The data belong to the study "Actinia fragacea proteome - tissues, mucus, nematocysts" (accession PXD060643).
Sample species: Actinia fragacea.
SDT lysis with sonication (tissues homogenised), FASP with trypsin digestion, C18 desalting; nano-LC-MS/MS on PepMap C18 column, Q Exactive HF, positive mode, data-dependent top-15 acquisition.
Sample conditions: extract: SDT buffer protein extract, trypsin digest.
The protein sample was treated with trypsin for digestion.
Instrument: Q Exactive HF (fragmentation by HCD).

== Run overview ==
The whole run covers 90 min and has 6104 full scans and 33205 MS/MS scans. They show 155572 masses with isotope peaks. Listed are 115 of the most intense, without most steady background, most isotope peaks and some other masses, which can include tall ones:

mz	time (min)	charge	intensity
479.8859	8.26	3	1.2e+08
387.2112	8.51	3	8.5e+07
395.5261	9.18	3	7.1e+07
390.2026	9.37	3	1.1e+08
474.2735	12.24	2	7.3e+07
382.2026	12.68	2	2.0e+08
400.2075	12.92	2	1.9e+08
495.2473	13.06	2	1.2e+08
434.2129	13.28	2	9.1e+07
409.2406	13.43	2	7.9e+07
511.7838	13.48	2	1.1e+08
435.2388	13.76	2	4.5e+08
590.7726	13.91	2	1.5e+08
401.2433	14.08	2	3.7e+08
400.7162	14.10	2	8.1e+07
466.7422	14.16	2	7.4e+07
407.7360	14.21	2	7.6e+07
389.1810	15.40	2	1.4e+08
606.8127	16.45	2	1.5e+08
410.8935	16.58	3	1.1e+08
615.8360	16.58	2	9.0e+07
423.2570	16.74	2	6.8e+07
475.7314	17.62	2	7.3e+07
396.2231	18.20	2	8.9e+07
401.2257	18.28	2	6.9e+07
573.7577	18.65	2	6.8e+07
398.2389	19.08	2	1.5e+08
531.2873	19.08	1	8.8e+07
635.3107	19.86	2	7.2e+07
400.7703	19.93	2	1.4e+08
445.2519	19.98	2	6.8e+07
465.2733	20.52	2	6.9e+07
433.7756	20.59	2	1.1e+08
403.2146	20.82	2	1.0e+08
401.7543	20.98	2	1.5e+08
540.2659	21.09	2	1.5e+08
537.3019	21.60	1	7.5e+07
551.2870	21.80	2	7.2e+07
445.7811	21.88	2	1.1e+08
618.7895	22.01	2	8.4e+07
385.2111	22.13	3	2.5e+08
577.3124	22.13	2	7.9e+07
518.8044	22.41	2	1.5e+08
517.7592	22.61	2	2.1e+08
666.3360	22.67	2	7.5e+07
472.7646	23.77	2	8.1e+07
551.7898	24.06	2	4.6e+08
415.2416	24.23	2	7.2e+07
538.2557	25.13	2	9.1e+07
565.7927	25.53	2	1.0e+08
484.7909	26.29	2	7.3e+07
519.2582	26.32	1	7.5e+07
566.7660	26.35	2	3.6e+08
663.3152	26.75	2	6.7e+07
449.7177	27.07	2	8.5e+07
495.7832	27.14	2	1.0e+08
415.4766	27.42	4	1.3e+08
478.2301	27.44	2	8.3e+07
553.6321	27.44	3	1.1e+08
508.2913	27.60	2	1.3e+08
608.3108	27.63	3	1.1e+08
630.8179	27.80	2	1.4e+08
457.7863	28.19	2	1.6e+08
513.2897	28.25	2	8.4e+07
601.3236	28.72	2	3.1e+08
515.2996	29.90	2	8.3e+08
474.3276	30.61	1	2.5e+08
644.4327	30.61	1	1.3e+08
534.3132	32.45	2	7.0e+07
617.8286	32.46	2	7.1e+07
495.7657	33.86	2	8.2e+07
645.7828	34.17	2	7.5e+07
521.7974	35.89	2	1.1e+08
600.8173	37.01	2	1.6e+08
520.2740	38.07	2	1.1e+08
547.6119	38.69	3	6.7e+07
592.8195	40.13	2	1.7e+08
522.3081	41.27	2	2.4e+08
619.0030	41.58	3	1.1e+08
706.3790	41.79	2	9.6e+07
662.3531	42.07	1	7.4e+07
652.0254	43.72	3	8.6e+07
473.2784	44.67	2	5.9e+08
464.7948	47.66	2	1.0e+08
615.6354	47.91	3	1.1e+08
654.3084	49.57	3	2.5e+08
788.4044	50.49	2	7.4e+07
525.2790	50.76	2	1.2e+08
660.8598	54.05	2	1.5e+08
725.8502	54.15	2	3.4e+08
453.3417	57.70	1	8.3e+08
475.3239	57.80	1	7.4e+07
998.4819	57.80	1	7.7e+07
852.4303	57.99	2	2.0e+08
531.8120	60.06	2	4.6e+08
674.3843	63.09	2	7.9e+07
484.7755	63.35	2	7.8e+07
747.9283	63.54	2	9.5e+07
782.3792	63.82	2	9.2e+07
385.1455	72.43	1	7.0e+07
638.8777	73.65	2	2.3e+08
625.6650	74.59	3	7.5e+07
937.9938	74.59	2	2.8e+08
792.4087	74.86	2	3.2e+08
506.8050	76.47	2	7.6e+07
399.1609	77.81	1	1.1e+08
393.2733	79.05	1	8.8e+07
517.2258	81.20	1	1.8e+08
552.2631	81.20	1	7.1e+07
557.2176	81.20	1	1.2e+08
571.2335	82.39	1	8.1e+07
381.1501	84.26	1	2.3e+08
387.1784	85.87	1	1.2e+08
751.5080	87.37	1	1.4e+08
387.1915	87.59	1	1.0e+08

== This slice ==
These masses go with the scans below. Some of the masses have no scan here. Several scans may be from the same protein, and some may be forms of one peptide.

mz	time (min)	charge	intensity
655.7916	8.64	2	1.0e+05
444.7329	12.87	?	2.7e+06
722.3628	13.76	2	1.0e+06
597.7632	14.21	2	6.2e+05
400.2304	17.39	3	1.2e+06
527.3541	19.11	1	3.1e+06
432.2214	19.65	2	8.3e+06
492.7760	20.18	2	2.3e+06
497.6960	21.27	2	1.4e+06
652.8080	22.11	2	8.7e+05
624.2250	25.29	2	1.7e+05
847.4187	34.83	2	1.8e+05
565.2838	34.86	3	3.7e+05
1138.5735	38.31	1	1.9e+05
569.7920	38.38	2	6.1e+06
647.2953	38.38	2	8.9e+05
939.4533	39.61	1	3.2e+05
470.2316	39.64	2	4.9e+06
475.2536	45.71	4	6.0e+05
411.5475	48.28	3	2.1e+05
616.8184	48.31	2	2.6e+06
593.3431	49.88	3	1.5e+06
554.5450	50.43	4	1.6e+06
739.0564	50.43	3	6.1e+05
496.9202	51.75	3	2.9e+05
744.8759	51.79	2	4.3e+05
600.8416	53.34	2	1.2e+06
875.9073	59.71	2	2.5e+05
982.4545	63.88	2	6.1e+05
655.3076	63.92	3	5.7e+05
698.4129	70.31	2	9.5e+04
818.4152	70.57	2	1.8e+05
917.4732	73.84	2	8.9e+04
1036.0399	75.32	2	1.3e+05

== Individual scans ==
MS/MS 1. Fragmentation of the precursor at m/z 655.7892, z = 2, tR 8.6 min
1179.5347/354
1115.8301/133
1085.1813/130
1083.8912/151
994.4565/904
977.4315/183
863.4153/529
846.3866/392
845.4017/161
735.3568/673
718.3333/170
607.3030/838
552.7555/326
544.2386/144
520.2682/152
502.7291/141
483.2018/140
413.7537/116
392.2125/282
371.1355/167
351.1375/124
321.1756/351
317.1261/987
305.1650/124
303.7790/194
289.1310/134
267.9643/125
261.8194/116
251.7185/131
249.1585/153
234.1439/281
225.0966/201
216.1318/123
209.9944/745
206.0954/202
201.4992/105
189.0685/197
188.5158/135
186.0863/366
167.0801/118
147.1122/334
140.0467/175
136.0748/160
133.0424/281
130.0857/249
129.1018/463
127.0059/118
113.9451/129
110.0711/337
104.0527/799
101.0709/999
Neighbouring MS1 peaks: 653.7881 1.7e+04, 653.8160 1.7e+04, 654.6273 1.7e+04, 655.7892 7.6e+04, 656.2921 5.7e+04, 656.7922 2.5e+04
Top hit: MGQMQQSQASSK
Assignment confidence: 90%
Source protein: Chromatin target of PRMT1 protein-like (LOC116298924, A0A6P8IDB7, Actinia tenebrosa)
Peak identities: 101.0709 -> Q immonium | 317.1261 -> b(3) | 994.4565 -> y(9) | 607.3030 -> y(6) | 104.0527 -> M immonium | 735.3568 -> y(7) | 863.4153 -> y(8) | 129.1018 -> y(1)-H2O | 846.3866 -> y(8)-NH3 | 186.0863 -> GQ internal | 1179.5347 -> y(11) | 321.1756 -> y(3) | 147.1122 -> y(1) | 552.7555 -> y(10)-H2O(2+) | 392.2125 -> y(4) | 234.1439 -> y(2) | 130.0857 -> y(1)-NH3 | 189.0685 -> b(2) | 977.4315 -> y(9)-NH3 | 718.3333 -> y(7)-NH3 | 845.4017 -> y(8)-H2O | 520.2682 -> y(5) | 289.1310 -> a(3) | 216.1318 -> y(2)-H2O

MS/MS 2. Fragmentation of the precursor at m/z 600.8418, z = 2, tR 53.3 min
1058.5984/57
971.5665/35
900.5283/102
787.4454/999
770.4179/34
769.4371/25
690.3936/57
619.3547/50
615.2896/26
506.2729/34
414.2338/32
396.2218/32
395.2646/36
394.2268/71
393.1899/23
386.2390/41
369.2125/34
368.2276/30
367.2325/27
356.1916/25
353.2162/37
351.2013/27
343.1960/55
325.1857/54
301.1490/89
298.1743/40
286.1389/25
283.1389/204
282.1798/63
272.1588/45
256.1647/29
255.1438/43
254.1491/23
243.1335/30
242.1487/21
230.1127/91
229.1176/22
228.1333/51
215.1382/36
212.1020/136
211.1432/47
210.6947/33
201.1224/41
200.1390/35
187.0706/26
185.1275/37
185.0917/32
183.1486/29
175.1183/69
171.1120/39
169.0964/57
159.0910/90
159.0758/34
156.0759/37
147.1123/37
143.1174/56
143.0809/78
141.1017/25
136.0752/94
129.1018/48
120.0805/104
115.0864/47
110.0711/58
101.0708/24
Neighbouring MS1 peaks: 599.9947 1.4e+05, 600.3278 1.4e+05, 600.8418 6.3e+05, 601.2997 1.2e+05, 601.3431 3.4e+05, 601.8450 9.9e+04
Top hit: AASALPALIMSR
Assignment confidence: 99%
Source protein: 60S ribosomal protein L4-like (LOC116300912, A0A6P8IGA8, Actinia tenebrosa)
Peak identities: 787.4454 -> y(7) | 283.1389 -> b(4)-H2O | 212.1020 -> b(3)-H2O | 900.5283 -> y(8) | 230.1127 -> b(3) | 301.1490 -> b(4) | 143.0809 -> b(2) | 394.2268 -> y(7)(2+) | 175.1183 -> y(1) | 282.1798 -> ALP internal | 690.3936 -> y(6) | 169.0964 -> PA internal | 1058.5984 -> y(10) | 343.1960 -> ASAL internal | 619.3547 -> y(5) | 211.1432 -> LP internal | 115.0864 -> a(2) | 272.1588 -> SAL internal | 386.2390 -> a(5) | 185.1275 -> AL internal | 353.2162 -> ALPA internal | 395.2646 -> LPAL internal | 971.5665 -> y(9) | 369.2125 -> SALP internal | 506.2729 -> y(4) | 770.4179 -> y(7)-NH3 | 159.0758 -> AS internal | 414.2338 -> b(5) | 396.2218 -> b(5)-H2O | 183.1486 -> LP-CO internal | 769.4371 -> y(7)-H2O | 141.1017 -> PA-CO internal | 393.1899 -> y(3) | 254.1491 -> SAL-H2O internal

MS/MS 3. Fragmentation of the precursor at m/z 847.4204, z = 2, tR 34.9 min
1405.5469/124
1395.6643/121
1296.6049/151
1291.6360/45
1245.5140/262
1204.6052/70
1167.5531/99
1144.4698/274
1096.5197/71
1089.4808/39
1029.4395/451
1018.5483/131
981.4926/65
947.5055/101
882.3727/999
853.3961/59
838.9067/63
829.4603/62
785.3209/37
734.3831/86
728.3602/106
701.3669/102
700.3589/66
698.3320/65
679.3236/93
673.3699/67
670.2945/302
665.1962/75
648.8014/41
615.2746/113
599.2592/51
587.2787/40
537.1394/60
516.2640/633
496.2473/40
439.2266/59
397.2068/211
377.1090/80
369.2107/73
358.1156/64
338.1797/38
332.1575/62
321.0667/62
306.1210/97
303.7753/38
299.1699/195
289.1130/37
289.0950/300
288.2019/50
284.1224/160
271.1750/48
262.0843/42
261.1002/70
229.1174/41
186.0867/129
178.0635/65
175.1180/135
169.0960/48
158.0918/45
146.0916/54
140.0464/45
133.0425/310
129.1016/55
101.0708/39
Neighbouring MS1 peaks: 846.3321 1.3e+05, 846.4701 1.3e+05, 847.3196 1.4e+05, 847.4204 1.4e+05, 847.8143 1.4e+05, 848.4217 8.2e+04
Top hit: NALVEADKEEVSSFR
Assignment confidence: 99%
Source protein: Uncharacterized protein LOC116301202 (LOC116301202, A0A6P8IGY1, Actinia tenebrosa)
Peak identities: 299.1699 -> b(3) | 1296.6049 -> y(11) | 175.1180 -> y(1) | 186.0867 -> b(2) | 1395.6643 -> y(12) | 1167.5531 -> y(10) | 1096.5197 -> y(9) | 698.3320 -> y(12)(2+) | 981.4926 -> y(8) | 838.9067 -> precursor-NH3(2+) | 853.3961 -> y(7) | 271.1750 -> a(3) | 158.0918 -> a(2) | 648.8014 -> y(11)(2+) | 496.2473 -> y(4)

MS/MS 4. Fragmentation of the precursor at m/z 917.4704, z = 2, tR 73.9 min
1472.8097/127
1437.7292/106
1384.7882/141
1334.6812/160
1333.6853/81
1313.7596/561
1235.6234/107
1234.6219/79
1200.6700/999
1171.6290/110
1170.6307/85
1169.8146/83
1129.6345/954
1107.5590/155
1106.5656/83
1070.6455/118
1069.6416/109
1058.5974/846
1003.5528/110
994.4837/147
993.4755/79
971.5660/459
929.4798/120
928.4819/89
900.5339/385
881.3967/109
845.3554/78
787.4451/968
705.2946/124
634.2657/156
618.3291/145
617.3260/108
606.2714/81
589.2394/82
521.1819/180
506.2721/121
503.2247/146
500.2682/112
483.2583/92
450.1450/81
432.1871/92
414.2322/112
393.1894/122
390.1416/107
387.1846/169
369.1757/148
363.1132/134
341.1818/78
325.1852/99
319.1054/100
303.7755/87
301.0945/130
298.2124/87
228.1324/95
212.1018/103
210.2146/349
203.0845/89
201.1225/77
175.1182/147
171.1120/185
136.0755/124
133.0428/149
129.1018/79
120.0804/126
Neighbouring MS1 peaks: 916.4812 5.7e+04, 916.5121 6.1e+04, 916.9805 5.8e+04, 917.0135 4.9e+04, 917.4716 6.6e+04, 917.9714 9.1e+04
Relative to scan 2, the neutral mass is about 633.26 Da heavier. Recurring here: that scan's y(1), y(3), y(4), y(7), y(8), y(9) and y(10).
Top hit: AMC(cam)SALAASALPALIMSR
Assignment confidence: 99%
Source protein: 60S ribosomal protein L4-like (LOC116300912, A0A6P8IGA8, Actinia tenebrosa)
Peak identities: 1200.6700 -> y(12) | 787.4451 -> y(7) | 1129.6345 -> y(11) | 1058.5974 -> y(10) | 1313.7596 -> y(13) | 971.5660 -> y(9) | 900.5339 -> y(8) | 521.1819 -> b(5) | 634.2657 -> b(6) | 133.0428 -> C(cam) immonium | 175.1182 -> y(1) | 1384.7882 -> y(14) | 363.1132 -> b(3) | 301.0945 -> C(cam)SA-H2O internal | 393.1894 -> y(3) | 506.2721 -> y(4) | 319.1054 -> C(cam)SA internal | 432.1871 -> C(cam)SAL internal | 203.0845 -> b(2) | 298.2124 -> ALI internal | 606.2714 -> a(6) | 450.1450 -> b(4) | 845.3554 -> b(9)-H2O

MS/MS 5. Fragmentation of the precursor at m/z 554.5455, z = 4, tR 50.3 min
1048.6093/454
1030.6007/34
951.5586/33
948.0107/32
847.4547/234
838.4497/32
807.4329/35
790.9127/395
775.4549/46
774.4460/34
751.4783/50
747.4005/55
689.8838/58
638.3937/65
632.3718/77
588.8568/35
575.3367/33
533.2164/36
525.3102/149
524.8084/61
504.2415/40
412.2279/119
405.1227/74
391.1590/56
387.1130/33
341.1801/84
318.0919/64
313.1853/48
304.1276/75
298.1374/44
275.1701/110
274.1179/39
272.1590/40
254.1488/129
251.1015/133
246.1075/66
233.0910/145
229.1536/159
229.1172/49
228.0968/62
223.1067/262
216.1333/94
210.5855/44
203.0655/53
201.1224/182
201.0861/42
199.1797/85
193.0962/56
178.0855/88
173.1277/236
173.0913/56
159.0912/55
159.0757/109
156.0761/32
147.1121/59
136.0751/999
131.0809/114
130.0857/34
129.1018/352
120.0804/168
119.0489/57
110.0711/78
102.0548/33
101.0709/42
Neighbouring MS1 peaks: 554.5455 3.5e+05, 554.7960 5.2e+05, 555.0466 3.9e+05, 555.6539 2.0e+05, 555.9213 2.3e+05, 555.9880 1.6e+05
Top hit: YSASIISDDSKPAELLLHGAK
Assignment confidence: 99%
Source protein: Uncharacterized protein LOC116296656 (LOC116296656, A0A6P8I6C6, Actinia tenebrosa)
Peak identities: 136.0751 -> Y immonium | 1048.6093 -> y(10) | 790.9127 -> y(15)(2+) | 129.1018 -> y(1)-H2O | 223.1067 -> a(2) | 847.4547 -> y(16)(2+) | 201.1224 -> y(2)-NH3 | 525.3102 -> y(5) | 233.0910 -> b(2)-H2O | 251.1015 -> b(2) | 254.1488 -> ASI-H2O internal | 412.2279 -> y(4) | 131.0809 -> SA-CO internal | 275.1701 -> y(3) | 159.0757 -> SA internal | 216.1333 -> SK internal | 110.0711 -> H immonium | 632.3718 -> y(12)(2+) | 304.1276 -> b(3)-H2O | 405.1227 -> SDDS internal | 246.1075 -> SAS internal | 638.3937 -> y(6) | 318.0919 -> SDD internal | 228.0968 -> SAS-H2O internal | 524.8084 -> y(10)(2+) | 147.1121 -> y(1) | 689.8838 -> y(13)(2+) | 173.0913 -> AE-CO internal | 391.1590 -> b(4)-H2O | 747.4005 -> y(14)(2+) | 203.0655 -> SD internal | 751.4783 -> y(7) | 313.1853 -> SKP internal | 298.1374 -> PAE internal | 201.0861 -> AE internal | 504.2415 -> b(5)-H2O | 272.1590 -> ASI internal | 588.8568 -> y(11)(2+) | 130.0857 -> y(1)-NH3 | 1030.6007 -> y(10)-H2O | 951.5586 -> y(9) | 102.0548 -> E immonium | 838.4497 -> y(16)-H2O(2+)

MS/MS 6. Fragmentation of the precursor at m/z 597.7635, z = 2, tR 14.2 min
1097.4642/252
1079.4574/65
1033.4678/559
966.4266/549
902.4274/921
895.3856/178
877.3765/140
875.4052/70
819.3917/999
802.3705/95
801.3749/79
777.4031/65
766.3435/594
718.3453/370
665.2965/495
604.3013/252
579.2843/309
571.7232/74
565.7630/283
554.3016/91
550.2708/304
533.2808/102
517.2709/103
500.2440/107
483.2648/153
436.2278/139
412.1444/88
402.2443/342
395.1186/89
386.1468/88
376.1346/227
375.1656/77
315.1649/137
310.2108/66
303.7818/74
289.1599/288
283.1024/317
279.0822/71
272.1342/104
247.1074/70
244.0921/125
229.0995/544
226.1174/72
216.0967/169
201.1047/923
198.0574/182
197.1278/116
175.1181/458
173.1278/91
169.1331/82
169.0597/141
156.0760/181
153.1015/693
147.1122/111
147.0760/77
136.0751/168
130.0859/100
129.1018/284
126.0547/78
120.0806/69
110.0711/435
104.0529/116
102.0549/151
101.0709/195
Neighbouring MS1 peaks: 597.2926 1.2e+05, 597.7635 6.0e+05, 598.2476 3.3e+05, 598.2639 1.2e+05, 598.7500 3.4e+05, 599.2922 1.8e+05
Top hit: PMM(ox)TNSDLNR
Assignment confidence: 99%
Source protein: 60S ribosomal protein L4-like (LOC116300912, A0A6P8IGA8, Actinia tenebrosa)
Peak identities: 819.3917 -> y(7) | 201.1047 -> a(2) | 902.4274 -> y(8)-CH4SO | 1033.4678 -> y(9)-CH4SO | 966.4266 -> y(8) | 229.0995 -> b(2) | 175.1181 -> y(1) | 718.3453 -> y(6) | 402.2443 -> y(3) | 289.1599 -> y(2) | 565.7630 -> precursor-CH4SO(2+) | 1097.4642 -> y(9) | 604.3013 -> y(5) | 376.1346 -> b(3) | 104.0529 -> M immonium | 500.2440 -> y(4)-NH3 | 272.1342 -> y(2)-NH3 | 517.2709 -> y(4) | 802.3705 -> y(7)-NH3 | 801.3749 -> y(7)-H2O | 1079.4574 -> y(9)-H2O

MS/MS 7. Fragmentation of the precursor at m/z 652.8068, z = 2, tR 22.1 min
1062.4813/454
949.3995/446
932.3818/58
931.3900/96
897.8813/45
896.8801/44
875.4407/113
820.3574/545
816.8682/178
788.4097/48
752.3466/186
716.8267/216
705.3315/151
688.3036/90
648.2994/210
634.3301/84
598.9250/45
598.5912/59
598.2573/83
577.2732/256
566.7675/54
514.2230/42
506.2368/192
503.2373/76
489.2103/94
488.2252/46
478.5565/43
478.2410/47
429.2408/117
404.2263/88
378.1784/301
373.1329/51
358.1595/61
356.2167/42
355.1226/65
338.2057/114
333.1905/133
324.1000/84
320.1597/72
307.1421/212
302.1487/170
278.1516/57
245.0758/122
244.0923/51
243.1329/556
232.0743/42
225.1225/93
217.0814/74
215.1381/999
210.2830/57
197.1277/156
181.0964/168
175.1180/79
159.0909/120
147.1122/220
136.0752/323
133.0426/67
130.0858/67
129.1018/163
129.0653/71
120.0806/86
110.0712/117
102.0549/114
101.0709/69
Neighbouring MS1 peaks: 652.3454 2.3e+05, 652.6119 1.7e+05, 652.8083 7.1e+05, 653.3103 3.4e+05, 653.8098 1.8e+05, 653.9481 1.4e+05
Top hit: EILEDQAQAC(cam)K
Assignment confidence: 99%
Source protein: 14-3-3-like protein 2 (LOC116286467, A0A6P8H7Y1, Actinia tenebrosa)
Peak identities: 215.1381 -> a(2) | 243.1329 -> b(2) | 820.3574 -> y(7) | 1062.4813 -> y(9) | 949.3995 -> y(8) | 378.1784 -> y(3) | 577.2732 -> y(5) | 147.1122 -> y(1) | 307.1421 -> y(2) | 506.2368 -> y(4) | 129.1018 -> y(1)-H2O | 705.3315 -> y(6) | 245.0758 -> ED internal | 338.2057 -> b(3)-H2O | 102.0549 -> a(1) | 931.3900 -> y(8)-H2O | 489.2103 -> y(4)-NH3 | 225.1225 -> b(2)-H2O | 688.3036 -> y(6)-NH3 | 217.0814 -> ED-CO internal | 101.0709 -> Q immonium | 133.0426 -> C(cam) immonium | 130.0858 -> y(1)-NH3 | 355.1226 -> EDQ-H2O internal | 358.1595 -> LED internal | 932.3818 -> y(8)-NH3 | 373.1329 -> EDQ internal | 244.0923 -> DQ internal | 488.2252 -> y(4)-H2O | 232.0743 -> AC(cam) internal | 356.2167 -> b(3)

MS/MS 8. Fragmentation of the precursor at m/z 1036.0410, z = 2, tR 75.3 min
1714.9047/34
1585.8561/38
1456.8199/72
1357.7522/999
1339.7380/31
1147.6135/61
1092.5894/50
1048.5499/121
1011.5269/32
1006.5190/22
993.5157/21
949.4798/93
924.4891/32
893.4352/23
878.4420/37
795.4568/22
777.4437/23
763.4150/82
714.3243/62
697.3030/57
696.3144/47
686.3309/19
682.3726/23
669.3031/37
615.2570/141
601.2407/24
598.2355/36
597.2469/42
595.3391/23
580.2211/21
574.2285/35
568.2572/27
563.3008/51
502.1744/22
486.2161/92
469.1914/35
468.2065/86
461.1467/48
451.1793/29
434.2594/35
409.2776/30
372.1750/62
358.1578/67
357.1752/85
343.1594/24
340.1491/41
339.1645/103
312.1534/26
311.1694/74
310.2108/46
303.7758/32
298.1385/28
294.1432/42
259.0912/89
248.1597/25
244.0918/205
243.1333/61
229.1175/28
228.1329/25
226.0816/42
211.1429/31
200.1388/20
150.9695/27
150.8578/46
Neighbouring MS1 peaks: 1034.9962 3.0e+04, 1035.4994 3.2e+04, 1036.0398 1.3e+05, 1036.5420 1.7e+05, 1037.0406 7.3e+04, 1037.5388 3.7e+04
Top hit: ENIEEVPLVVADSIESVTK
Assignment confidence: 99%
Source protein: 60S ribosomal protein L4-like (LOC116300912, A0A6P8IGA8, Actinia tenebrosa)
Peak identities: 1357.7522 -> y(13) | 244.0918 -> b(2) | 615.2570 -> b(5) | 1048.5499 -> y(10) | 339.1645 -> b(3)-H2O | 949.4798 -> y(9) | 486.2161 -> b(4) | 259.0912 -> EE internal | 468.2065 -> b(4)-H2O | 357.1752 -> b(3) | 763.4150 -> y(7) | 1456.8199 -> y(14) | 358.1578 -> EEV internal | 372.1750 -> IEE internal | 714.3243 -> b(6) | 243.1333 -> IE internal | 1147.6135 -> y(11) | 697.3030 -> b(6)-NH3 | 563.3008 -> y(5) | 696.3144 -> b(6)-H2O | 310.2108 -> VPL internal | 226.0816 -> b(2)-H2O | 597.2469 -> b(5)-H2O | 340.1491 -> b(3)-NH3 | 1585.8561 -> y(15) | 878.4420 -> y(8) | 598.2355 -> b(5)-NH3 | 434.2594 -> y(4) | 469.1914 -> b(4)-NH3 | 1714.9047 -> y(16) | 1339.7380 -> y(13)-H2O | 211.1429 -> PL internal | 409.2776 -> VPLV internal | 229.1175 -> EV internal | 228.1329 -> NI internal | 248.1597 -> y(2) | 595.3391 -> PLVVAD internal | 200.1388 -> NI-CO internal | 686.3309 -> a(6)

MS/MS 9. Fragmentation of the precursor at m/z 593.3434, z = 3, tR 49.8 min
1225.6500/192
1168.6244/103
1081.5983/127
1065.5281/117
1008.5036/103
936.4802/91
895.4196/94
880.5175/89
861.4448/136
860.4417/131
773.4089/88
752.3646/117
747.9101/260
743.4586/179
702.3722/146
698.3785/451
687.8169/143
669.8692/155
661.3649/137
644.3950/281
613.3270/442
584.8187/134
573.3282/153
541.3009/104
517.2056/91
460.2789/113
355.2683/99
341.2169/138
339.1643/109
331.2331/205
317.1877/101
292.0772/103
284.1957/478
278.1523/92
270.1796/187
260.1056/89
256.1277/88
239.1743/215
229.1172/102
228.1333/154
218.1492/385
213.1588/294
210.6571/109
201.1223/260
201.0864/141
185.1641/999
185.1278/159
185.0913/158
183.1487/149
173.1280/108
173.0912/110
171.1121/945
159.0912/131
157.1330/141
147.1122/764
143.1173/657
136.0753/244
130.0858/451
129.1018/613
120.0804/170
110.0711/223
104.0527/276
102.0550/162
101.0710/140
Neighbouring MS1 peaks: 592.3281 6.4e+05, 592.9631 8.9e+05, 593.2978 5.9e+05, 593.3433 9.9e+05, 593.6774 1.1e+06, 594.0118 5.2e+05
Top hit: VAIVGLGSGGSHVAIELAK
Assignment confidence: 99%
Source protein: Uncharacterized protein LOC116301202 (LOC116301202, A0A6P8IGY1, Actinia tenebrosa)
Peak identities: 185.1641 -> IV-CO internal | 171.1121 -> b(2) | 147.1122 -> y(1) | 143.1173 -> a(2) | 129.1018 -> y(1)-H2O | 284.1957 -> b(3) | 130.0858 -> y(1)-NH3 | 698.3785 -> y(15)(2+) | 613.3270 -> y(13)(2+) | 218.1492 -> y(2) | 213.1588 -> IV internal | 644.3950 -> y(6) | 747.9101 -> y(16)(2+) | 201.1223 -> y(2)-NH3 | 110.0711 -> H immonium | 331.2331 -> y(3) | 1225.6500 -> y(13) | 270.1796 -> IVG internal | 743.4586 -> y(7) | 102.0550 -> E immonium | 185.1278 -> AI internal | 669.8692 -> y(14)(2+) | 228.1333 -> GLG internal | 157.1330 -> AI-CO internal | 341.2169 -> AIVG internal | 584.8187 -> y(12)(2+) | 1081.5983 -> y(11) | 460.2789 -> y(4) | 541.3009 -> y(11)(2+) | 1168.6244 -> y(12) | 880.5175 -> y(8)
Likely co-fragmented peptide: MQEQLSSLSAELNQAK [z=3] - 260.1056 -> b(2) | 517.2056 -> b(4) | 702.3722 -> y(6) | 773.4089 -> y(7) | 860.4417 -> y(8)

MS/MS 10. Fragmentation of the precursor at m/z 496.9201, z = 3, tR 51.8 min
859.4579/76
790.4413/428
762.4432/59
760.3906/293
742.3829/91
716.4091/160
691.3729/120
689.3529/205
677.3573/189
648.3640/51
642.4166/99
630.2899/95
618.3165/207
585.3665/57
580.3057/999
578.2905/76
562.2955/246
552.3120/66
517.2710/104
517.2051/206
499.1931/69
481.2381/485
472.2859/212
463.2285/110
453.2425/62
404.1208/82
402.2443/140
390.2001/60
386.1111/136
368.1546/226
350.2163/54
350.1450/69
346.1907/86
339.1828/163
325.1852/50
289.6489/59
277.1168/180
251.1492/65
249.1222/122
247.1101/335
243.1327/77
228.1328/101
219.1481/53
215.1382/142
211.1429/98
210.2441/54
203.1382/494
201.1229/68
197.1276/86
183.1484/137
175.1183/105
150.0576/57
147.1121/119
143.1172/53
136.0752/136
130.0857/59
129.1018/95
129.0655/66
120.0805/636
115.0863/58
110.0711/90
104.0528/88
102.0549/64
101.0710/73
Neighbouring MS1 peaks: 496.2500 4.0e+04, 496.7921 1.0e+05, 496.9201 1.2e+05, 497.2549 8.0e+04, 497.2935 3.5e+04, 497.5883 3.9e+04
Top hit: EC(cam)NLIVAATDNIR
Assignment confidence: 99%
Source protein: Uncharacterized protein LOC116301202 (LOC116301202, A0A6P8IGY1, Actinia tenebrosa)
Peak identities: 760.3906 -> y(7) | 618.3165 -> y(5) | 517.2051 -> b(4) | 689.3529 -> y(6) | 402.2443 -> y(3) | 386.1111 -> b(3)-H2O | 175.1183 -> y(1) | 517.2710 -> y(4) | 630.2899 -> b(5) | 742.3829 -> y(7)-H2O | 404.1208 -> b(3) | 859.4579 -> y(8) | 499.1931 -> b(4)-H2O | 102.0549 -> a(1)

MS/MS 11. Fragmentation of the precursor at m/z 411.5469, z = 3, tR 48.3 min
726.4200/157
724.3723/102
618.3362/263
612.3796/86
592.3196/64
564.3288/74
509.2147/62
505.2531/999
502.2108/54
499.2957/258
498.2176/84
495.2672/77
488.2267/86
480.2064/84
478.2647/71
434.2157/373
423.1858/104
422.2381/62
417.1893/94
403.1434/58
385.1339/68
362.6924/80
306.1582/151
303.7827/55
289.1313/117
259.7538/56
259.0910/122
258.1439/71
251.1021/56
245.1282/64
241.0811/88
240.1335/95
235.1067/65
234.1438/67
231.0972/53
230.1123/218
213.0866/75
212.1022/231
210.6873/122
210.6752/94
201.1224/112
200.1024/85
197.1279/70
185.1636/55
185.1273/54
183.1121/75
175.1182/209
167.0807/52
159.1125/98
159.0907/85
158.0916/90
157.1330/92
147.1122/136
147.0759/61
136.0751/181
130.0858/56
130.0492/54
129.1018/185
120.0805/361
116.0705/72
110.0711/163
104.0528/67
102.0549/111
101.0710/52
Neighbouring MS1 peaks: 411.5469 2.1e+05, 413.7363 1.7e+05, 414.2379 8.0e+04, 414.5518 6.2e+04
Top hit: EEISGVLAQMR
Assignment confidence: 99%
Source protein: 60S ribosomal protein L36 (LOC116291596, A0A6P8HDY7, Actinia tenebrosa)
Peak identities: 505.2531 -> y(4) | 434.2157 -> y(3) | 618.3362 -> y(5) | 175.1182 -> y(1) | 306.1582 -> y(2) | 259.0910 -> b(2) | 289.1313 -> y(2)-NH3 | 102.0549 -> a(1) | 240.1335 -> ISG-H2O internal | 417.1893 -> y(3)-NH3 | 158.0916 -> y(1)-NH3 | 241.0811 -> b(2)-H2O | 488.2267 -> y(4)-NH3 | 498.2176 -> b(5)-H2O | 258.1439 -> ISG internal | 104.0528 -> M immonium | 231.0972 -> a(2) | 101.0710 -> Q immonium

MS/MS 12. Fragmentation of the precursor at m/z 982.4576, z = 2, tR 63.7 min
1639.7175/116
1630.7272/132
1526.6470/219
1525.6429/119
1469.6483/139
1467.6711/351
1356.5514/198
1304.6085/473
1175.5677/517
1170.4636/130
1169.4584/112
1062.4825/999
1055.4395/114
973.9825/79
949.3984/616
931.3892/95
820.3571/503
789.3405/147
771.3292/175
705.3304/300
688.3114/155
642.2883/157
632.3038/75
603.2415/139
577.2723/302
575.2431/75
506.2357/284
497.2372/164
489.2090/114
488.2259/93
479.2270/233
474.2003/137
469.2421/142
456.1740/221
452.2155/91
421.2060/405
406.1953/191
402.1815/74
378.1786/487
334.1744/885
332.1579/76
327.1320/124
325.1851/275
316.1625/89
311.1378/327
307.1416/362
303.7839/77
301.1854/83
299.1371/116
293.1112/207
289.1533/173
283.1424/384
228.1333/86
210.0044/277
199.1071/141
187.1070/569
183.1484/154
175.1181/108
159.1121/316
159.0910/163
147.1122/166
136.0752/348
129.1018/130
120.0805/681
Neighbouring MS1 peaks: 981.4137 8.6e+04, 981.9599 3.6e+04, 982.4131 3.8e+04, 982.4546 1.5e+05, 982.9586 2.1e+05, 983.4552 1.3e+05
Against scan 7, this peptide measures about 659.30 Da heavier. Shared peaks include that scan's y(2), y(3), y(4), y(5), y(6), y(7), y(8) and y(9).
Top hit: SVFYYEILEDQAQAC(cam)K
Assignment confidence: 99%
Source protein: 14-3-3-like protein 2 (LOC116286467, A0A6P8H7Y1, Actinia tenebrosa)
Peak identities: 1062.4825 -> y(9) | 334.1744 -> b(3) | 120.0805 -> F immonium | 949.3984 -> y(8) | 187.1070 -> b(2) | 1175.5677 -> y(10) | 820.3571 -> y(7) | 378.1786 -> y(3) | 1304.6085 -> y(11) | 283.1424 -> FY-CO internal | 307.1416 -> y(2) | 1467.6711 -> y(12) | 136.0752 -> Y immonium | 311.1378 -> FY internal | 159.1121 -> a(2) | 577.2723 -> y(5) | 705.3304 -> y(6) | 506.2357 -> y(4) | 479.2270 -> b(4)-H2O | 456.1740 -> YYE internal | 293.1112 -> YE internal | 406.1953 -> YEI internal | 771.3292 -> b(6)-H2O | 147.1122 -> y(1) | 497.2372 -> b(4) | 642.2883 -> b(5)-H2O | 688.3114 -> y(6)-NH3 | 789.3405 -> b(6) | 469.2421 -> a(4) | 603.2415 -> FYYE internal | 474.2003 -> FYY internal | 1630.7272 -> y(13) | 129.1018 -> y(1)-H2O | 327.1320 -> YY internal | 299.1371 -> YY-CO internal | 489.2090 -> y(4)-NH3 | 931.3892 -> y(8)-H2O | 488.2259 -> y(4)-H2O | 316.1625 -> b(3)-H2O

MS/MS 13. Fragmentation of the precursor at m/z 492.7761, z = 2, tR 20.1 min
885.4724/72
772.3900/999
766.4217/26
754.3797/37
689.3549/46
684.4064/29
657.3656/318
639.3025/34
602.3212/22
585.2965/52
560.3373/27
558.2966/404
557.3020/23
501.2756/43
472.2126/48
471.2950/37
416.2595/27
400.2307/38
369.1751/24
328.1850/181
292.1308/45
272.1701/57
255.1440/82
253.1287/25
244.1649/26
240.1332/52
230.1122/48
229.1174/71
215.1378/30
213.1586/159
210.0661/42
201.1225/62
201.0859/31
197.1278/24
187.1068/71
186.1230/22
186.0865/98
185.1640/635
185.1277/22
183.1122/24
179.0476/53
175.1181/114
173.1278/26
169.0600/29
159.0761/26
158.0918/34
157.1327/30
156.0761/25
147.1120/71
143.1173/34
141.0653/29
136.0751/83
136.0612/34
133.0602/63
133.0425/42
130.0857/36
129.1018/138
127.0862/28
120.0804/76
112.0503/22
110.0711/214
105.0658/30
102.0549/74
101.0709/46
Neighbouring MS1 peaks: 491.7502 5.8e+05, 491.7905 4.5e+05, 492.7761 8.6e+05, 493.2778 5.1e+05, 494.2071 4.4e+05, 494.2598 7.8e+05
Top hit: VIDVGTQPR
Assignment confidence: 99%
Source protein: Methanethiol oxidase (LOC116301526, A0A6P8IIG1, Actinia tenebrosa)
Peak identities: 772.3900 -> y(7) | 185.1640 -> a(2) | 558.2966 -> y(5) | 657.3656 -> y(6) | 328.1850 -> b(3) | 213.1586 -> b(2) | 175.1181 -> y(1) | 255.1440 -> y(2)-NH3 | 885.4724 -> y(8) | 229.1174 -> ID internal | 201.1225 -> ID-CO internal | 272.1701 -> y(2) | 230.1122 -> TQ internal | 101.0709 -> Q immonium | 501.2756 -> y(4) | 400.2307 -> y(3) | 754.3797 -> y(7)-H2O | 158.0918 -> y(1)-NH3 | 141.0653 -> GT-H2O internal | 159.0761 -> GT internal

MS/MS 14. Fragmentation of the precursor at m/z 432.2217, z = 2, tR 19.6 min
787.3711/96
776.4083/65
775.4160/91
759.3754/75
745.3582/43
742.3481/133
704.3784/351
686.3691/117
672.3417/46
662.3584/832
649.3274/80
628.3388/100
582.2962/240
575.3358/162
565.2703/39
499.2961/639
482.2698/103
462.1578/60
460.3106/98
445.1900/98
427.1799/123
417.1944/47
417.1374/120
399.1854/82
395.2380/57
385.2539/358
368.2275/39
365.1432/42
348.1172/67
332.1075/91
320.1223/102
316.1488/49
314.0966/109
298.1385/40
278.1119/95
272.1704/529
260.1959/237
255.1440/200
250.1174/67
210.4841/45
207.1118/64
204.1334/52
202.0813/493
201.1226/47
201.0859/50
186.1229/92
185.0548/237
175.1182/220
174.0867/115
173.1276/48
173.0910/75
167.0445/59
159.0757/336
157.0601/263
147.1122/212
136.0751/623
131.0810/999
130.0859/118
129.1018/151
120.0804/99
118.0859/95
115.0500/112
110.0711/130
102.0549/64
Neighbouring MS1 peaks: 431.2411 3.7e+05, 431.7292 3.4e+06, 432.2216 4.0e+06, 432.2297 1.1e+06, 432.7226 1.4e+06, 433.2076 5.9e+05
Top hit: NSYNLPR
Assignment confidence: 95%
Source protein: 60S ribosomal protein L4-like (LOC116300912, A0A6P8IGA8, Actinia tenebrosa)
Peak identities: 662.3584 -> y(5) | 499.2961 -> y(4) | 136.0751 -> Y immonium | 272.1704 -> y(2) | 202.0813 -> b(2) | 385.2539 -> y(3) | 185.0548 -> b(2)-NH3 | 175.1182 -> y(1) | 255.1440 -> y(2)-NH3 | 174.0867 -> a(2) | 482.2698 -> y(4)-NH3 | 278.1119 -> YN internal | 348.1172 -> b(3)-NH3 | 250.1174 -> YN-CO internal | 462.1578 -> b(4)-NH3 | 365.1432 -> b(3) | 368.2275 -> y(3)-NH3

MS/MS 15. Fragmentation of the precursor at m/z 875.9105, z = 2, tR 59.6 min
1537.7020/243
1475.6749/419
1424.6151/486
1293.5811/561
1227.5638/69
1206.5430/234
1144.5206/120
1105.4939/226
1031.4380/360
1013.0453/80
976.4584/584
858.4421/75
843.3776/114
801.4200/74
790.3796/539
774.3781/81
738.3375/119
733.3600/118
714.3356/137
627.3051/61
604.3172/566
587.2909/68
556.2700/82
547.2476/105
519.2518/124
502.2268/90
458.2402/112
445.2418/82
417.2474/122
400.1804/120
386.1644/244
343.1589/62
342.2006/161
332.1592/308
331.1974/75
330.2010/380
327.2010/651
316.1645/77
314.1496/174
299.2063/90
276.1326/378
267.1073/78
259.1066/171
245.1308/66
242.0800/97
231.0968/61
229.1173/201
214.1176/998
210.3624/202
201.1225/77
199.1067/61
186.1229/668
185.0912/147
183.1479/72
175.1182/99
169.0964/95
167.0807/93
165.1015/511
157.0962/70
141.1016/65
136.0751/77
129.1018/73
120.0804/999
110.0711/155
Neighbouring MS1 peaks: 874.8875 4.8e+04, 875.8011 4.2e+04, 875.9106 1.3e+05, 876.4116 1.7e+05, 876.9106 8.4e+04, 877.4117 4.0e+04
Top hit: NVLMSTEWGEPNAFR
Assignment confidence: 99%
Source protein: Methanethiol oxidase (LOC116301526, A0A6P8IIG1, Actinia tenebrosa)
Peak identities: 120.0804 -> F immonium | 214.1176 -> b(2) | 186.1229 -> a(2) | 327.2010 -> b(3) | 976.4584 -> y(8) | 604.3172 -> y(5) | 1293.5811 -> y(11) | 790.3796 -> y(7) | 1424.6151 -> y(12) | 332.1592 -> LMS internal | 1537.7020 -> y(13) | 1206.5430 -> y(10) | 1105.4939 -> y(9) | 314.1496 -> LMS-H2O internal | 733.3600 -> y(6) | 458.2402 -> b(4) | 175.1182 -> y(1) | 299.2063 -> a(3) | 587.2909 -> y(5)-NH3 | 245.1308 -> LM internal | 231.0968 -> TE internal

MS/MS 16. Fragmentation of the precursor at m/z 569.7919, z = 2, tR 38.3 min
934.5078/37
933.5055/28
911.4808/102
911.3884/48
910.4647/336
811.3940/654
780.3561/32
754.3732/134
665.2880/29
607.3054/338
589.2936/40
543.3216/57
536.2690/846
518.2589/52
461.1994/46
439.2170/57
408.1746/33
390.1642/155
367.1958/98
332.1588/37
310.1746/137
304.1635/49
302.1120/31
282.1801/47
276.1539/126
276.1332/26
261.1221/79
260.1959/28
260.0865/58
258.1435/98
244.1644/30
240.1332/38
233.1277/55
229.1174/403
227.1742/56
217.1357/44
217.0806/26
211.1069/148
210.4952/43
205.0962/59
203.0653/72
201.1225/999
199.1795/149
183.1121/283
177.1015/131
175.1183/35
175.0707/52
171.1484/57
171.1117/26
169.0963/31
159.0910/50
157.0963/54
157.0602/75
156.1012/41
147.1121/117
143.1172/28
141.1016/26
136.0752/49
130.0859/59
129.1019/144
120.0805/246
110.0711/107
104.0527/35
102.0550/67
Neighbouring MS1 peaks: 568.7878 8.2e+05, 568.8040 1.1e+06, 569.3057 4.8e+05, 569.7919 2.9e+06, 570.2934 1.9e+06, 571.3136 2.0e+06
Top hit: EVVGFAPYEK
Assignment confidence: 99%
Source protein: 60S ribosomal protein L36 (LOC116291596, A0A6P8HDY7, Actinia tenebrosa)
Peak identities: 201.1225 -> a(2) | 536.2690 -> y(4) | 811.3940 -> y(7) | 229.1174 -> b(2) | 607.3054 -> y(5) | 910.4647 -> y(8) | 120.0805 -> F immonium | 390.1642 -> PYE internal | 211.1069 -> b(2)-H2O | 129.1019 -> y(1)-H2O | 310.1746 -> b(3)-H2O | 754.3732 -> y(6) | 177.1015 -> GF-CO internal | 276.1539 -> y(2) | 147.1121 -> y(1) | 258.1435 -> y(2)-H2O | 367.1958 -> b(4)-H2O | 261.1221 -> PY internal | 102.0550 -> a(1) | 130.0859 -> y(1)-NH3 | 205.0962 -> GF internal | 439.2170 -> y(3) | 233.1277 -> PY-CO internal | 157.0963 -> VG internal | 518.2589 -> y(4)-H2O | 136.0752 -> Y immonium | 304.1635 -> VGF internal | 461.1994 -> APYE internal | 589.2936 -> y(5)-H2O | 332.1588 -> APY internal | 169.0963 -> AP internal | 141.1016 -> AP-CO internal | 276.1332 -> GFA internal

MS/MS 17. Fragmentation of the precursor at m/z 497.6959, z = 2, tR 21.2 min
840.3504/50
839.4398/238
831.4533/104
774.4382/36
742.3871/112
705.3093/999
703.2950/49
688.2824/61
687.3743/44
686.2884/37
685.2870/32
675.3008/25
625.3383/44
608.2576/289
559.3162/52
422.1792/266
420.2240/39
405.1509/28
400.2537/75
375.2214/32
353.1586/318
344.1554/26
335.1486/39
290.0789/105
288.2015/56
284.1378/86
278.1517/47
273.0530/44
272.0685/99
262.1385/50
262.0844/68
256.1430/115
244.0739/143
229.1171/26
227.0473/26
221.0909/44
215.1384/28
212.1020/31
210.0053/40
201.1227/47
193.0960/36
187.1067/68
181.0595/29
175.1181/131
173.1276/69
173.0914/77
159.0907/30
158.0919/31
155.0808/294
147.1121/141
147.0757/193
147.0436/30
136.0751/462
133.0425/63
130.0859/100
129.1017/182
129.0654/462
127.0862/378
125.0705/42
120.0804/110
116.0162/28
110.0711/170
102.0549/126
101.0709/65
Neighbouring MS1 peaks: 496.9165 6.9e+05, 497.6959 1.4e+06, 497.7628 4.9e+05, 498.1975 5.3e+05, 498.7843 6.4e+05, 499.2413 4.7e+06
Top hit: EC(cam)PWSC(cam)R
Assignment confidence: 99%
Source protein: Keratinocyte proline-rich protein-like isoform X1 (LOC116291104, A0A6P8HGJ1, Actinia tenebrosa) (or a close relative)
Peak identities: 705.3093 -> y(5) | 353.1586 -> y(5)(2+) | 608.2576 -> y(4) | 422.1792 -> y(3) | 175.1181 -> y(1) | 102.0549 -> a(1) | 290.0789 -> b(2) | 272.0685 -> b(2)-H2O | 262.0844 -> a(2) | 133.0425 -> C(cam) immonium | 688.2824 -> y(5)-NH3 | 335.1486 -> y(2) | 158.0919 -> y(1)-NH3 | 159.0907 -> W immonium | 405.1509 -> y(3)-NH3 | 344.1554 -> y(5)-H2O(2+)

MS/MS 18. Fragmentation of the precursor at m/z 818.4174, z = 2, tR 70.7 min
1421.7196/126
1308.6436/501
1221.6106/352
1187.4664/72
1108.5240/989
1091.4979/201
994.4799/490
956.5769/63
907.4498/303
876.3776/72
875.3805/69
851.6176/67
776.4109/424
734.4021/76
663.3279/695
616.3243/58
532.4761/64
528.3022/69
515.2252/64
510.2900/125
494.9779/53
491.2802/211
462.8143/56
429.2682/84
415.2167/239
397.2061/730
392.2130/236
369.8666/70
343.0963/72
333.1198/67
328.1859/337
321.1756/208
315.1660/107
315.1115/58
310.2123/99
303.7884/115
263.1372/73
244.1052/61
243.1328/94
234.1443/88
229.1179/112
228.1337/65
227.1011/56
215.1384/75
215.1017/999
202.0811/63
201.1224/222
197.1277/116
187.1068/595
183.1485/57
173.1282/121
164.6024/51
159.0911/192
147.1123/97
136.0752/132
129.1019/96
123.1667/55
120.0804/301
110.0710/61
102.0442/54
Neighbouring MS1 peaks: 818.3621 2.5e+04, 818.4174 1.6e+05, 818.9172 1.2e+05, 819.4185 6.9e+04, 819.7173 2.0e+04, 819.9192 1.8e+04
Top hit: DVLSINSMIGDVASSK
Assignment confidence: 99%
Source protein: Uncharacterized protein LOC116306017 (LOC116306017, A0A6P8IWX7, Actinia tenebrosa)
Peak identities: 215.1017 -> b(2) | 1108.5240 -> y(11) | 397.2061 -> b(4)-H2O | 663.3279 -> y(7) | 187.1068 -> a(2) | 1308.6436 -> y(13) | 994.4799 -> y(10) | 776.4109 -> y(8) | 1221.6106 -> y(12) | 328.1859 -> b(3) | 907.4498 -> y(9) | 415.2167 -> b(4) | 392.2130 -> y(4) | 201.1224 -> LS internal | 491.2802 -> y(5) | 321.1756 -> y(3) | 1091.4979 -> y(11)-NH3 | 1421.7196 -> y(14) | 510.2900 -> b(5)-H2O | 173.1282 -> LS-CO internal | 315.1660 -> SIN internal | 147.1123 -> y(1) | 129.1019 -> y(1)-H2O | 234.1443 -> y(2) | 528.3022 -> b(5) | 333.1198 -> NSM internal | 228.1337 -> IN internal | 202.0811 -> NS internal | 315.1115 -> NSM-H2O internal

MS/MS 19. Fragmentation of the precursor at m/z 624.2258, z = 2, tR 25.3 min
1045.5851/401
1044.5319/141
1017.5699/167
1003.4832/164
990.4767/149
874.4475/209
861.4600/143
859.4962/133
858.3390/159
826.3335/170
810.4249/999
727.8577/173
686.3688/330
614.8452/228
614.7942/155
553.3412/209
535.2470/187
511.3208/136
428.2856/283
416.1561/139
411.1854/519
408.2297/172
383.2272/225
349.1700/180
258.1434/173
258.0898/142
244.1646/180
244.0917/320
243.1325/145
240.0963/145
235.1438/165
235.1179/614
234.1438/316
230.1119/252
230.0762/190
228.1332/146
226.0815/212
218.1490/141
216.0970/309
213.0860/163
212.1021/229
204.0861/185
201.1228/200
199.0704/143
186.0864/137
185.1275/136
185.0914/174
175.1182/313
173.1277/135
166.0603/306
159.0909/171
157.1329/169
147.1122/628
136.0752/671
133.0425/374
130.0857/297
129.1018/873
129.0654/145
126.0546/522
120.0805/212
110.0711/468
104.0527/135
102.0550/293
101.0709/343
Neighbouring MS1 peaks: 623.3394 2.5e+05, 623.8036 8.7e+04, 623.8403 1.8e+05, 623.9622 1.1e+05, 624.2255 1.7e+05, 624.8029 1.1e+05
Top hit: NDC(cam)C(cam)YWDSK
Assignment confidence: 99%
Source protein: Uncharacterized protein LOC116303469 (LOC116303469, A0A6P8IRK1, Actinia tenebrosa)
Peak identities: 129.1018 -> y(1)-H2O | 136.0752 -> Y immonium | 147.1122 -> y(1) | 133.0425 -> C(cam) immonium | 234.1438 -> y(2) | 130.0857 -> y(1)-NH3 | 230.0762 -> b(2) | 535.2470 -> y(4) | 349.1700 -> y(3) | 159.0909 -> W immonium | 858.3390 -> y(6)

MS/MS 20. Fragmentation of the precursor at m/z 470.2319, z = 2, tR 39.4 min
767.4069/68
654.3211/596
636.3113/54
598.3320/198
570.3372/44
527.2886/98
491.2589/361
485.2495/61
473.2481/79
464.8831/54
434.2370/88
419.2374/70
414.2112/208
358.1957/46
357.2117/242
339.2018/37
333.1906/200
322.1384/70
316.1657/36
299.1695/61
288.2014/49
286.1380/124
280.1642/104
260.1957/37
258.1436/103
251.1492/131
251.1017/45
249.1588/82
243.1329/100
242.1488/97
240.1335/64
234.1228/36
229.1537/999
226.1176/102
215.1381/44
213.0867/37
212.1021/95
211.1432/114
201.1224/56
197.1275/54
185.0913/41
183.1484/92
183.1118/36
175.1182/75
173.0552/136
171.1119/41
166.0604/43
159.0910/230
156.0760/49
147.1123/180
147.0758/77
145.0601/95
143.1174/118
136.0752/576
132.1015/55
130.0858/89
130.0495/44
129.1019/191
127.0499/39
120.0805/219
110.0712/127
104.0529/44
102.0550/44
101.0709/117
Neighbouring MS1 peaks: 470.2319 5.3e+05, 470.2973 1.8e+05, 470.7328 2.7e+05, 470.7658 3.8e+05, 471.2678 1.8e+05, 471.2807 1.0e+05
Top hit: DGLYGTWK
Assignment confidence: 99%
Source protein: 60S ribosomal protein L4-like (LOC116300912, A0A6P8IGA8, Actinia tenebrosa)
Peak identities: 654.3211 -> y(5) | 136.0752 -> Y immonium | 491.2589 -> y(4) | 159.0910 -> W immonium | 333.1906 -> y(2) | 129.1019 -> y(1)-H2O | 147.1123 -> y(1) | 173.0552 -> b(2) | 286.1380 -> b(3) | 258.1436 -> a(3) | 145.0601 -> a(2) | 130.0858 -> y(1)-NH3 | 434.2370 -> y(3) | 473.2481 -> y(4)-H2O | 322.1384 -> YGT internal | 767.4069 -> y(6) | 636.3113 -> y(5)-H2O | 316.1657 -> y(2)-NH3

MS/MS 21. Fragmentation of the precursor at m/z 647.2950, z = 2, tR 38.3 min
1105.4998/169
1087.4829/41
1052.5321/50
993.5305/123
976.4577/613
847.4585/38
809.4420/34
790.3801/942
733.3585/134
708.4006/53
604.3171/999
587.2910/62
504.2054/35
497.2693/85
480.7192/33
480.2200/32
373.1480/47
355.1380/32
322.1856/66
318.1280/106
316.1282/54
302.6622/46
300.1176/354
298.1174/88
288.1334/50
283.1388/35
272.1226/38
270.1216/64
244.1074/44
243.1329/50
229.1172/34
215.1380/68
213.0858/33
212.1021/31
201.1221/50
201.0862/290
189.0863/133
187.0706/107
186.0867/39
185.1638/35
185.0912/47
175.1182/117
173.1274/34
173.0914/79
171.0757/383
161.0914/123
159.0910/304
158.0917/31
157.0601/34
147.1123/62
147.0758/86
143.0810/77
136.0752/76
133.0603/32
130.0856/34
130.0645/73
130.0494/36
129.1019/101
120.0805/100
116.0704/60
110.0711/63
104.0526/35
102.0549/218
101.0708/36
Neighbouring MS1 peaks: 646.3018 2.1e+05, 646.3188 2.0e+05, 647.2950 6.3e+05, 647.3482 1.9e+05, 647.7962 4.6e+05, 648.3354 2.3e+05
Compared with scan 15, the neutral mass is about 457.23 Da lighter. Shared peaks include scan 15's y(1), y(5), y(6), y(7), y(8) and y(9).
Top hit: STEWGEPNAFR
Assignment confidence: 99%
Source protein: Methanethiol oxidase (LOC116301526, A0A6P8IIG1, Actinia tenebrosa)
Peak identities: 604.3171 -> y(5) | 790.3801 -> y(7) | 976.4577 -> y(8) | 171.0757 -> b(2)-H2O | 300.1176 -> b(3)-H2O | 159.0910 -> W immonium | 102.0549 -> E immonium | 1105.4998 -> y(9) | 733.3585 -> y(6) | 189.0863 -> b(2) | 161.0914 -> a(2) | 175.1182 -> y(1) | 187.0706 -> GE internal | 318.1280 -> b(3) | 120.0805 -> F immonium | 298.1174 -> EW-H2O internal | 322.1856 -> y(2) | 587.2910 -> y(5)-NH3 | 316.1282 -> EW internal | 288.1334 -> EW-CO internal | 373.1480 -> EWG internal | 302.6622 -> y(5)(2+) | 244.1074 -> WG internal | 1087.4829 -> y(9)-H2O | 186.0867 -> NA internal | 283.1388 -> PNA internal | 504.2054 -> b(4) | 480.7192 -> y(8)-NH3(2+)+i | 355.1380 -> EWG-H2O internal | 480.2200 -> y(8)-NH3(2+) | 212.1021 -> PN internal | 158.0917 -> y(1)-NH3

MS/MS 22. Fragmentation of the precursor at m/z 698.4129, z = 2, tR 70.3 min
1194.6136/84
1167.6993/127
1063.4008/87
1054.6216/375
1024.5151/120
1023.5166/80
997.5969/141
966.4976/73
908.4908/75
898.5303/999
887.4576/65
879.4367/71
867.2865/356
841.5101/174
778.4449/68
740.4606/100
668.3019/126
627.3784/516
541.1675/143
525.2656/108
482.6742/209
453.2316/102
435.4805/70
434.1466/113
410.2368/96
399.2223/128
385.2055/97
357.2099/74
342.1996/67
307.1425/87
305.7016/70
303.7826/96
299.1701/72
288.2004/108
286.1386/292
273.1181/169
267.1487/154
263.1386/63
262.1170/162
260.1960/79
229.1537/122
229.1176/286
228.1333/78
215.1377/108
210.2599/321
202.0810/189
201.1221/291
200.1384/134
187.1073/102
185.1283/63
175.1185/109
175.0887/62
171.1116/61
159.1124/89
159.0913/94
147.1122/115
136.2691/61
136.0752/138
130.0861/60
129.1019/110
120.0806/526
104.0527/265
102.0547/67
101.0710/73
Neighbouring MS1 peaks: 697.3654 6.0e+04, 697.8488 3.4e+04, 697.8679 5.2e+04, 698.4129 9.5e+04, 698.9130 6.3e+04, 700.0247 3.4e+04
Top hit: IDLGVGTIPLEIR
Assignment confidence: 99%
Source protein: Methanethiol oxidase (LOC116301526, A0A6P8IIG1, Actinia tenebrosa)
Peak identities: 898.5303 -> y(8) | 627.3784 -> y(5) | 1054.6216 -> y(10) | 286.1386 -> DLG internal | 201.1221 -> a(2) | 229.1176 -> b(2) | 841.5101 -> y(7) | 997.5969 -> y(9) | 399.2223 -> b(4) | 1167.6993 -> y(11) | 175.1185 -> y(1) | 288.2004 -> y(2) | 740.4606 -> y(6) | 385.2055 -> DLGV internal | 342.1996 -> b(3) | 102.0547 -> E immonium

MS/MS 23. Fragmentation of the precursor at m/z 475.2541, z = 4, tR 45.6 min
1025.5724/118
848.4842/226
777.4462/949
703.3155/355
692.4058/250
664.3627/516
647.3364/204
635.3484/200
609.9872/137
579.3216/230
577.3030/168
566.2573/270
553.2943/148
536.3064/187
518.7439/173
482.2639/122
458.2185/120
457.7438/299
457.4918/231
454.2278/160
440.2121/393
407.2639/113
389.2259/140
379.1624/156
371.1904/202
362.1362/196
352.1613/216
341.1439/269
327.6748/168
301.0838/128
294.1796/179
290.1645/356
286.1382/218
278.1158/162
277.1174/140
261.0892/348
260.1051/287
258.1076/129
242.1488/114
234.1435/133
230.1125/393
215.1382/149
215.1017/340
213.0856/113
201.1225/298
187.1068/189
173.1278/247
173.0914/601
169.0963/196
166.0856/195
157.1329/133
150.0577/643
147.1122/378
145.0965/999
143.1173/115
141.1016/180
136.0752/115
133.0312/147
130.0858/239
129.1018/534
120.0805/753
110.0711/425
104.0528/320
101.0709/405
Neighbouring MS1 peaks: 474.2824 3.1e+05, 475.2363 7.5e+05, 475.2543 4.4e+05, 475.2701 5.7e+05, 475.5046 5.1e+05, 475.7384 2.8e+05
Top hit: APIRPD(me)VVSFVHSNMSK
Assignment confidence: 25%
Other candidates: APIR(me)PDVVSFVHSNMSK (15%)
Source protein: 60S ribosomal protein L4-like (LOC116300912, A0A6P8IGA8, Actinia tenebrosa), if the peptide is right
Peak identities under the best match: 120.0805 -> F immonium | 129.1018 -> y(1)-H2O | 110.0711 -> H immonium | 147.1122 -> y(1) | 703.3155 -> y(6) | 104.0528 -> M immonium | 457.7438 -> y(16)(4+)+i | 566.2573 -> y(5) | 692.4058 -> PIRPD(me)V internal | 130.0858 -> y(1)-NH3 | 457.4918 -> y(16)(4+) | 352.1613 -> y(6)(2+) | 169.0963 -> b(2) | 141.1016 -> a(2) | 518.7439 -> y(9)(2+) | 577.3030 -> y(15)(3+) | 234.1435 -> y(2)

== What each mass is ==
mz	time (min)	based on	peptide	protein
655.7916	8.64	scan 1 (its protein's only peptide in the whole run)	MGQMQQSQASSK	Chromatin target of PRMT1 protein-like (A0A6P8IDB7) (rests on one peptide)
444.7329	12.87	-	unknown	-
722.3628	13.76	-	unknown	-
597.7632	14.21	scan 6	PMM(ox)TNSDLNR	60S ribosomal protein L4-like (A0A6P8IGA8)
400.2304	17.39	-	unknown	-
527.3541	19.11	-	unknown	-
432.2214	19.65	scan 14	NSYNLPR	60S ribosomal protein L4-like (A0A6P8IGA8)
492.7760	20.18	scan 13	VIDVGTQPR	Methanethiol oxidase (A0A6P8IIG1)
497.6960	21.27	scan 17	EC(cam)PWSC(cam)R	Keratinocyte proline-rich protein-like isoform X1 (A0A6P8HGJ1) (or a close relative)
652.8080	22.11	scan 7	EILEDQAQAC(cam)K	14-3-3-like protein 2 (A0A6P8H7Y1)
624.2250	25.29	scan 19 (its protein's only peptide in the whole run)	NDC(cam)C(cam)YWDSK	Uncharacterized protein LOC116303469 (A0A6P8IRK1) (rests on one peptide)
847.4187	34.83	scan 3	NALVEADKEEVSSFR	Uncharacterized protein LOC116301202 (A0A6P8IGY1)
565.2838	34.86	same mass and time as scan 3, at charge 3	NALVEADKEEVSSFR	Uncharacterized protein LOC116301202 (A0A6P8IGY1)
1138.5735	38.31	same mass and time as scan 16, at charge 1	EVVGFAPYEK	60S ribosomal protein L36 (A0A6P8HDY7)
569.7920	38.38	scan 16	EVVGFAPYEK	60S ribosomal protein L36 (A0A6P8HDY7)
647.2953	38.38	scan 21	STEWGEPNAFR	Methanethiol oxidase (A0A6P8IIG1)
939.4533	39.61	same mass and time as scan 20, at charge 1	DGLYGTWK	60S ribosomal protein L4-like (A0A6P8IGA8)
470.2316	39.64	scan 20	DGLYGTWK	60S ribosomal protein L4-like (A0A6P8IGA8)
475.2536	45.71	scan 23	APIRPD(me)VVSFVHSNMSK (only a guess)	60S ribosomal protein L4-like (A0A6P8IGA8), if the peptide is right
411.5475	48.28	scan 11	EEISGVLAQMR	60S ribosomal protein L36 (A0A6P8HDY7)
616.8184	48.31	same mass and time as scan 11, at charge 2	EEISGVLAQMR	60S ribosomal protein L36 (A0A6P8HDY7)
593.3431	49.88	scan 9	VAIVGLGSGGSHVAIELAK	Uncharacterized protein LOC116301202 (A0A6P8IGY1)
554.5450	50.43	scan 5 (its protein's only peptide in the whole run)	YSASIISDDSKPAELLLHGAK	Uncharacterized protein LOC116296656 (A0A6P8I6C6) (rests on one peptide)
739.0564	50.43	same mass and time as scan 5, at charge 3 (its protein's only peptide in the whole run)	YSASIISDDSKPAELLLHGAK	Uncharacterized protein LOC116296656 (A0A6P8I6C6) (rests on one peptide)
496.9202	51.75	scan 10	EC(cam)NLIVAATDNIR	Uncharacterized protein LOC116301202 (A0A6P8IGY1)
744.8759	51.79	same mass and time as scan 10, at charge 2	EC(cam)NLIVAATDNIR	Uncharacterized protein LOC116301202 (A0A6P8IGY1)
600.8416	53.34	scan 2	AASALPALIMSR	60S ribosomal protein L4-like (A0A6P8IGA8)
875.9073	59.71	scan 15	NVLMSTEWGEPNAFR	Methanethiol oxidase (A0A6P8IIG1)
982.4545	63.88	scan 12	SVFYYEILEDQAQAC(cam)K	14-3-3-like protein 2 (A0A6P8H7Y1)
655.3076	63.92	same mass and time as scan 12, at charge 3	SVFYYEILEDQAQAC(cam)K	14-3-3-like protein 2 (A0A6P8H7Y1)
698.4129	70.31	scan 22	IDLGVGTIPLEIR	Methanethiol oxidase (A0A6P8IIG1)
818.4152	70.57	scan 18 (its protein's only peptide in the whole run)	DVLSINSMIGDVASSK	Uncharacterized protein LOC116306017 (A0A6P8IWX7) (rests on one peptide)
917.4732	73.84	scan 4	AMC(cam)SALAASALPALIMSR	60S ribosomal protein L4-like (A0A6P8IGA8)
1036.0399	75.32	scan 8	ENIEEVPLVVADSIESVTK	60S ribosomal protein L4-like (A0A6P8IGA8)

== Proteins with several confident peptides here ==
- Scans 2, 4, 6, 8, 14 and 20: 6 peptides of 60S ribosomal protein L4-like (LOC116300912, A0A6P8IGA8, Actinia tenebrosa). These scans cover residues 121-138, 143-161, 259-266 and 273-289 of its 359 residues. Scan 23 may belong here too.
- Scans 3, 9 and 10: 3 peptides of Uncharacterized protein LOC116301202 (LOC116301202, A0A6P8IGY1, Actinia tenebrosa). These scans cover residues 152-170, 239-251 and 298-312 of its 431 residues.
- Scans 7 and 12: 2 peptides of 14-3-3-like protein 2 (LOC116286467, A0A6P8H7Y1, Actinia tenebrosa). These scans cover residues 178-193 of its 242 residues.
- Scans 11 and 16: 2 peptides of 60S ribosomal protein L36 (LOC116291596, A0A6P8HDY7, Actinia tenebrosa). These scans cover residues 46-55 and 88-98 of its 102 residues.
- Scans 13, 15, 21 and 22: 4 peptides of Methanethiol oxidase (LOC116301526, A0A6P8IIG1, Actinia tenebrosa). These scans cover residues 114-122, 205-219 and 250-262 of its 480 residues.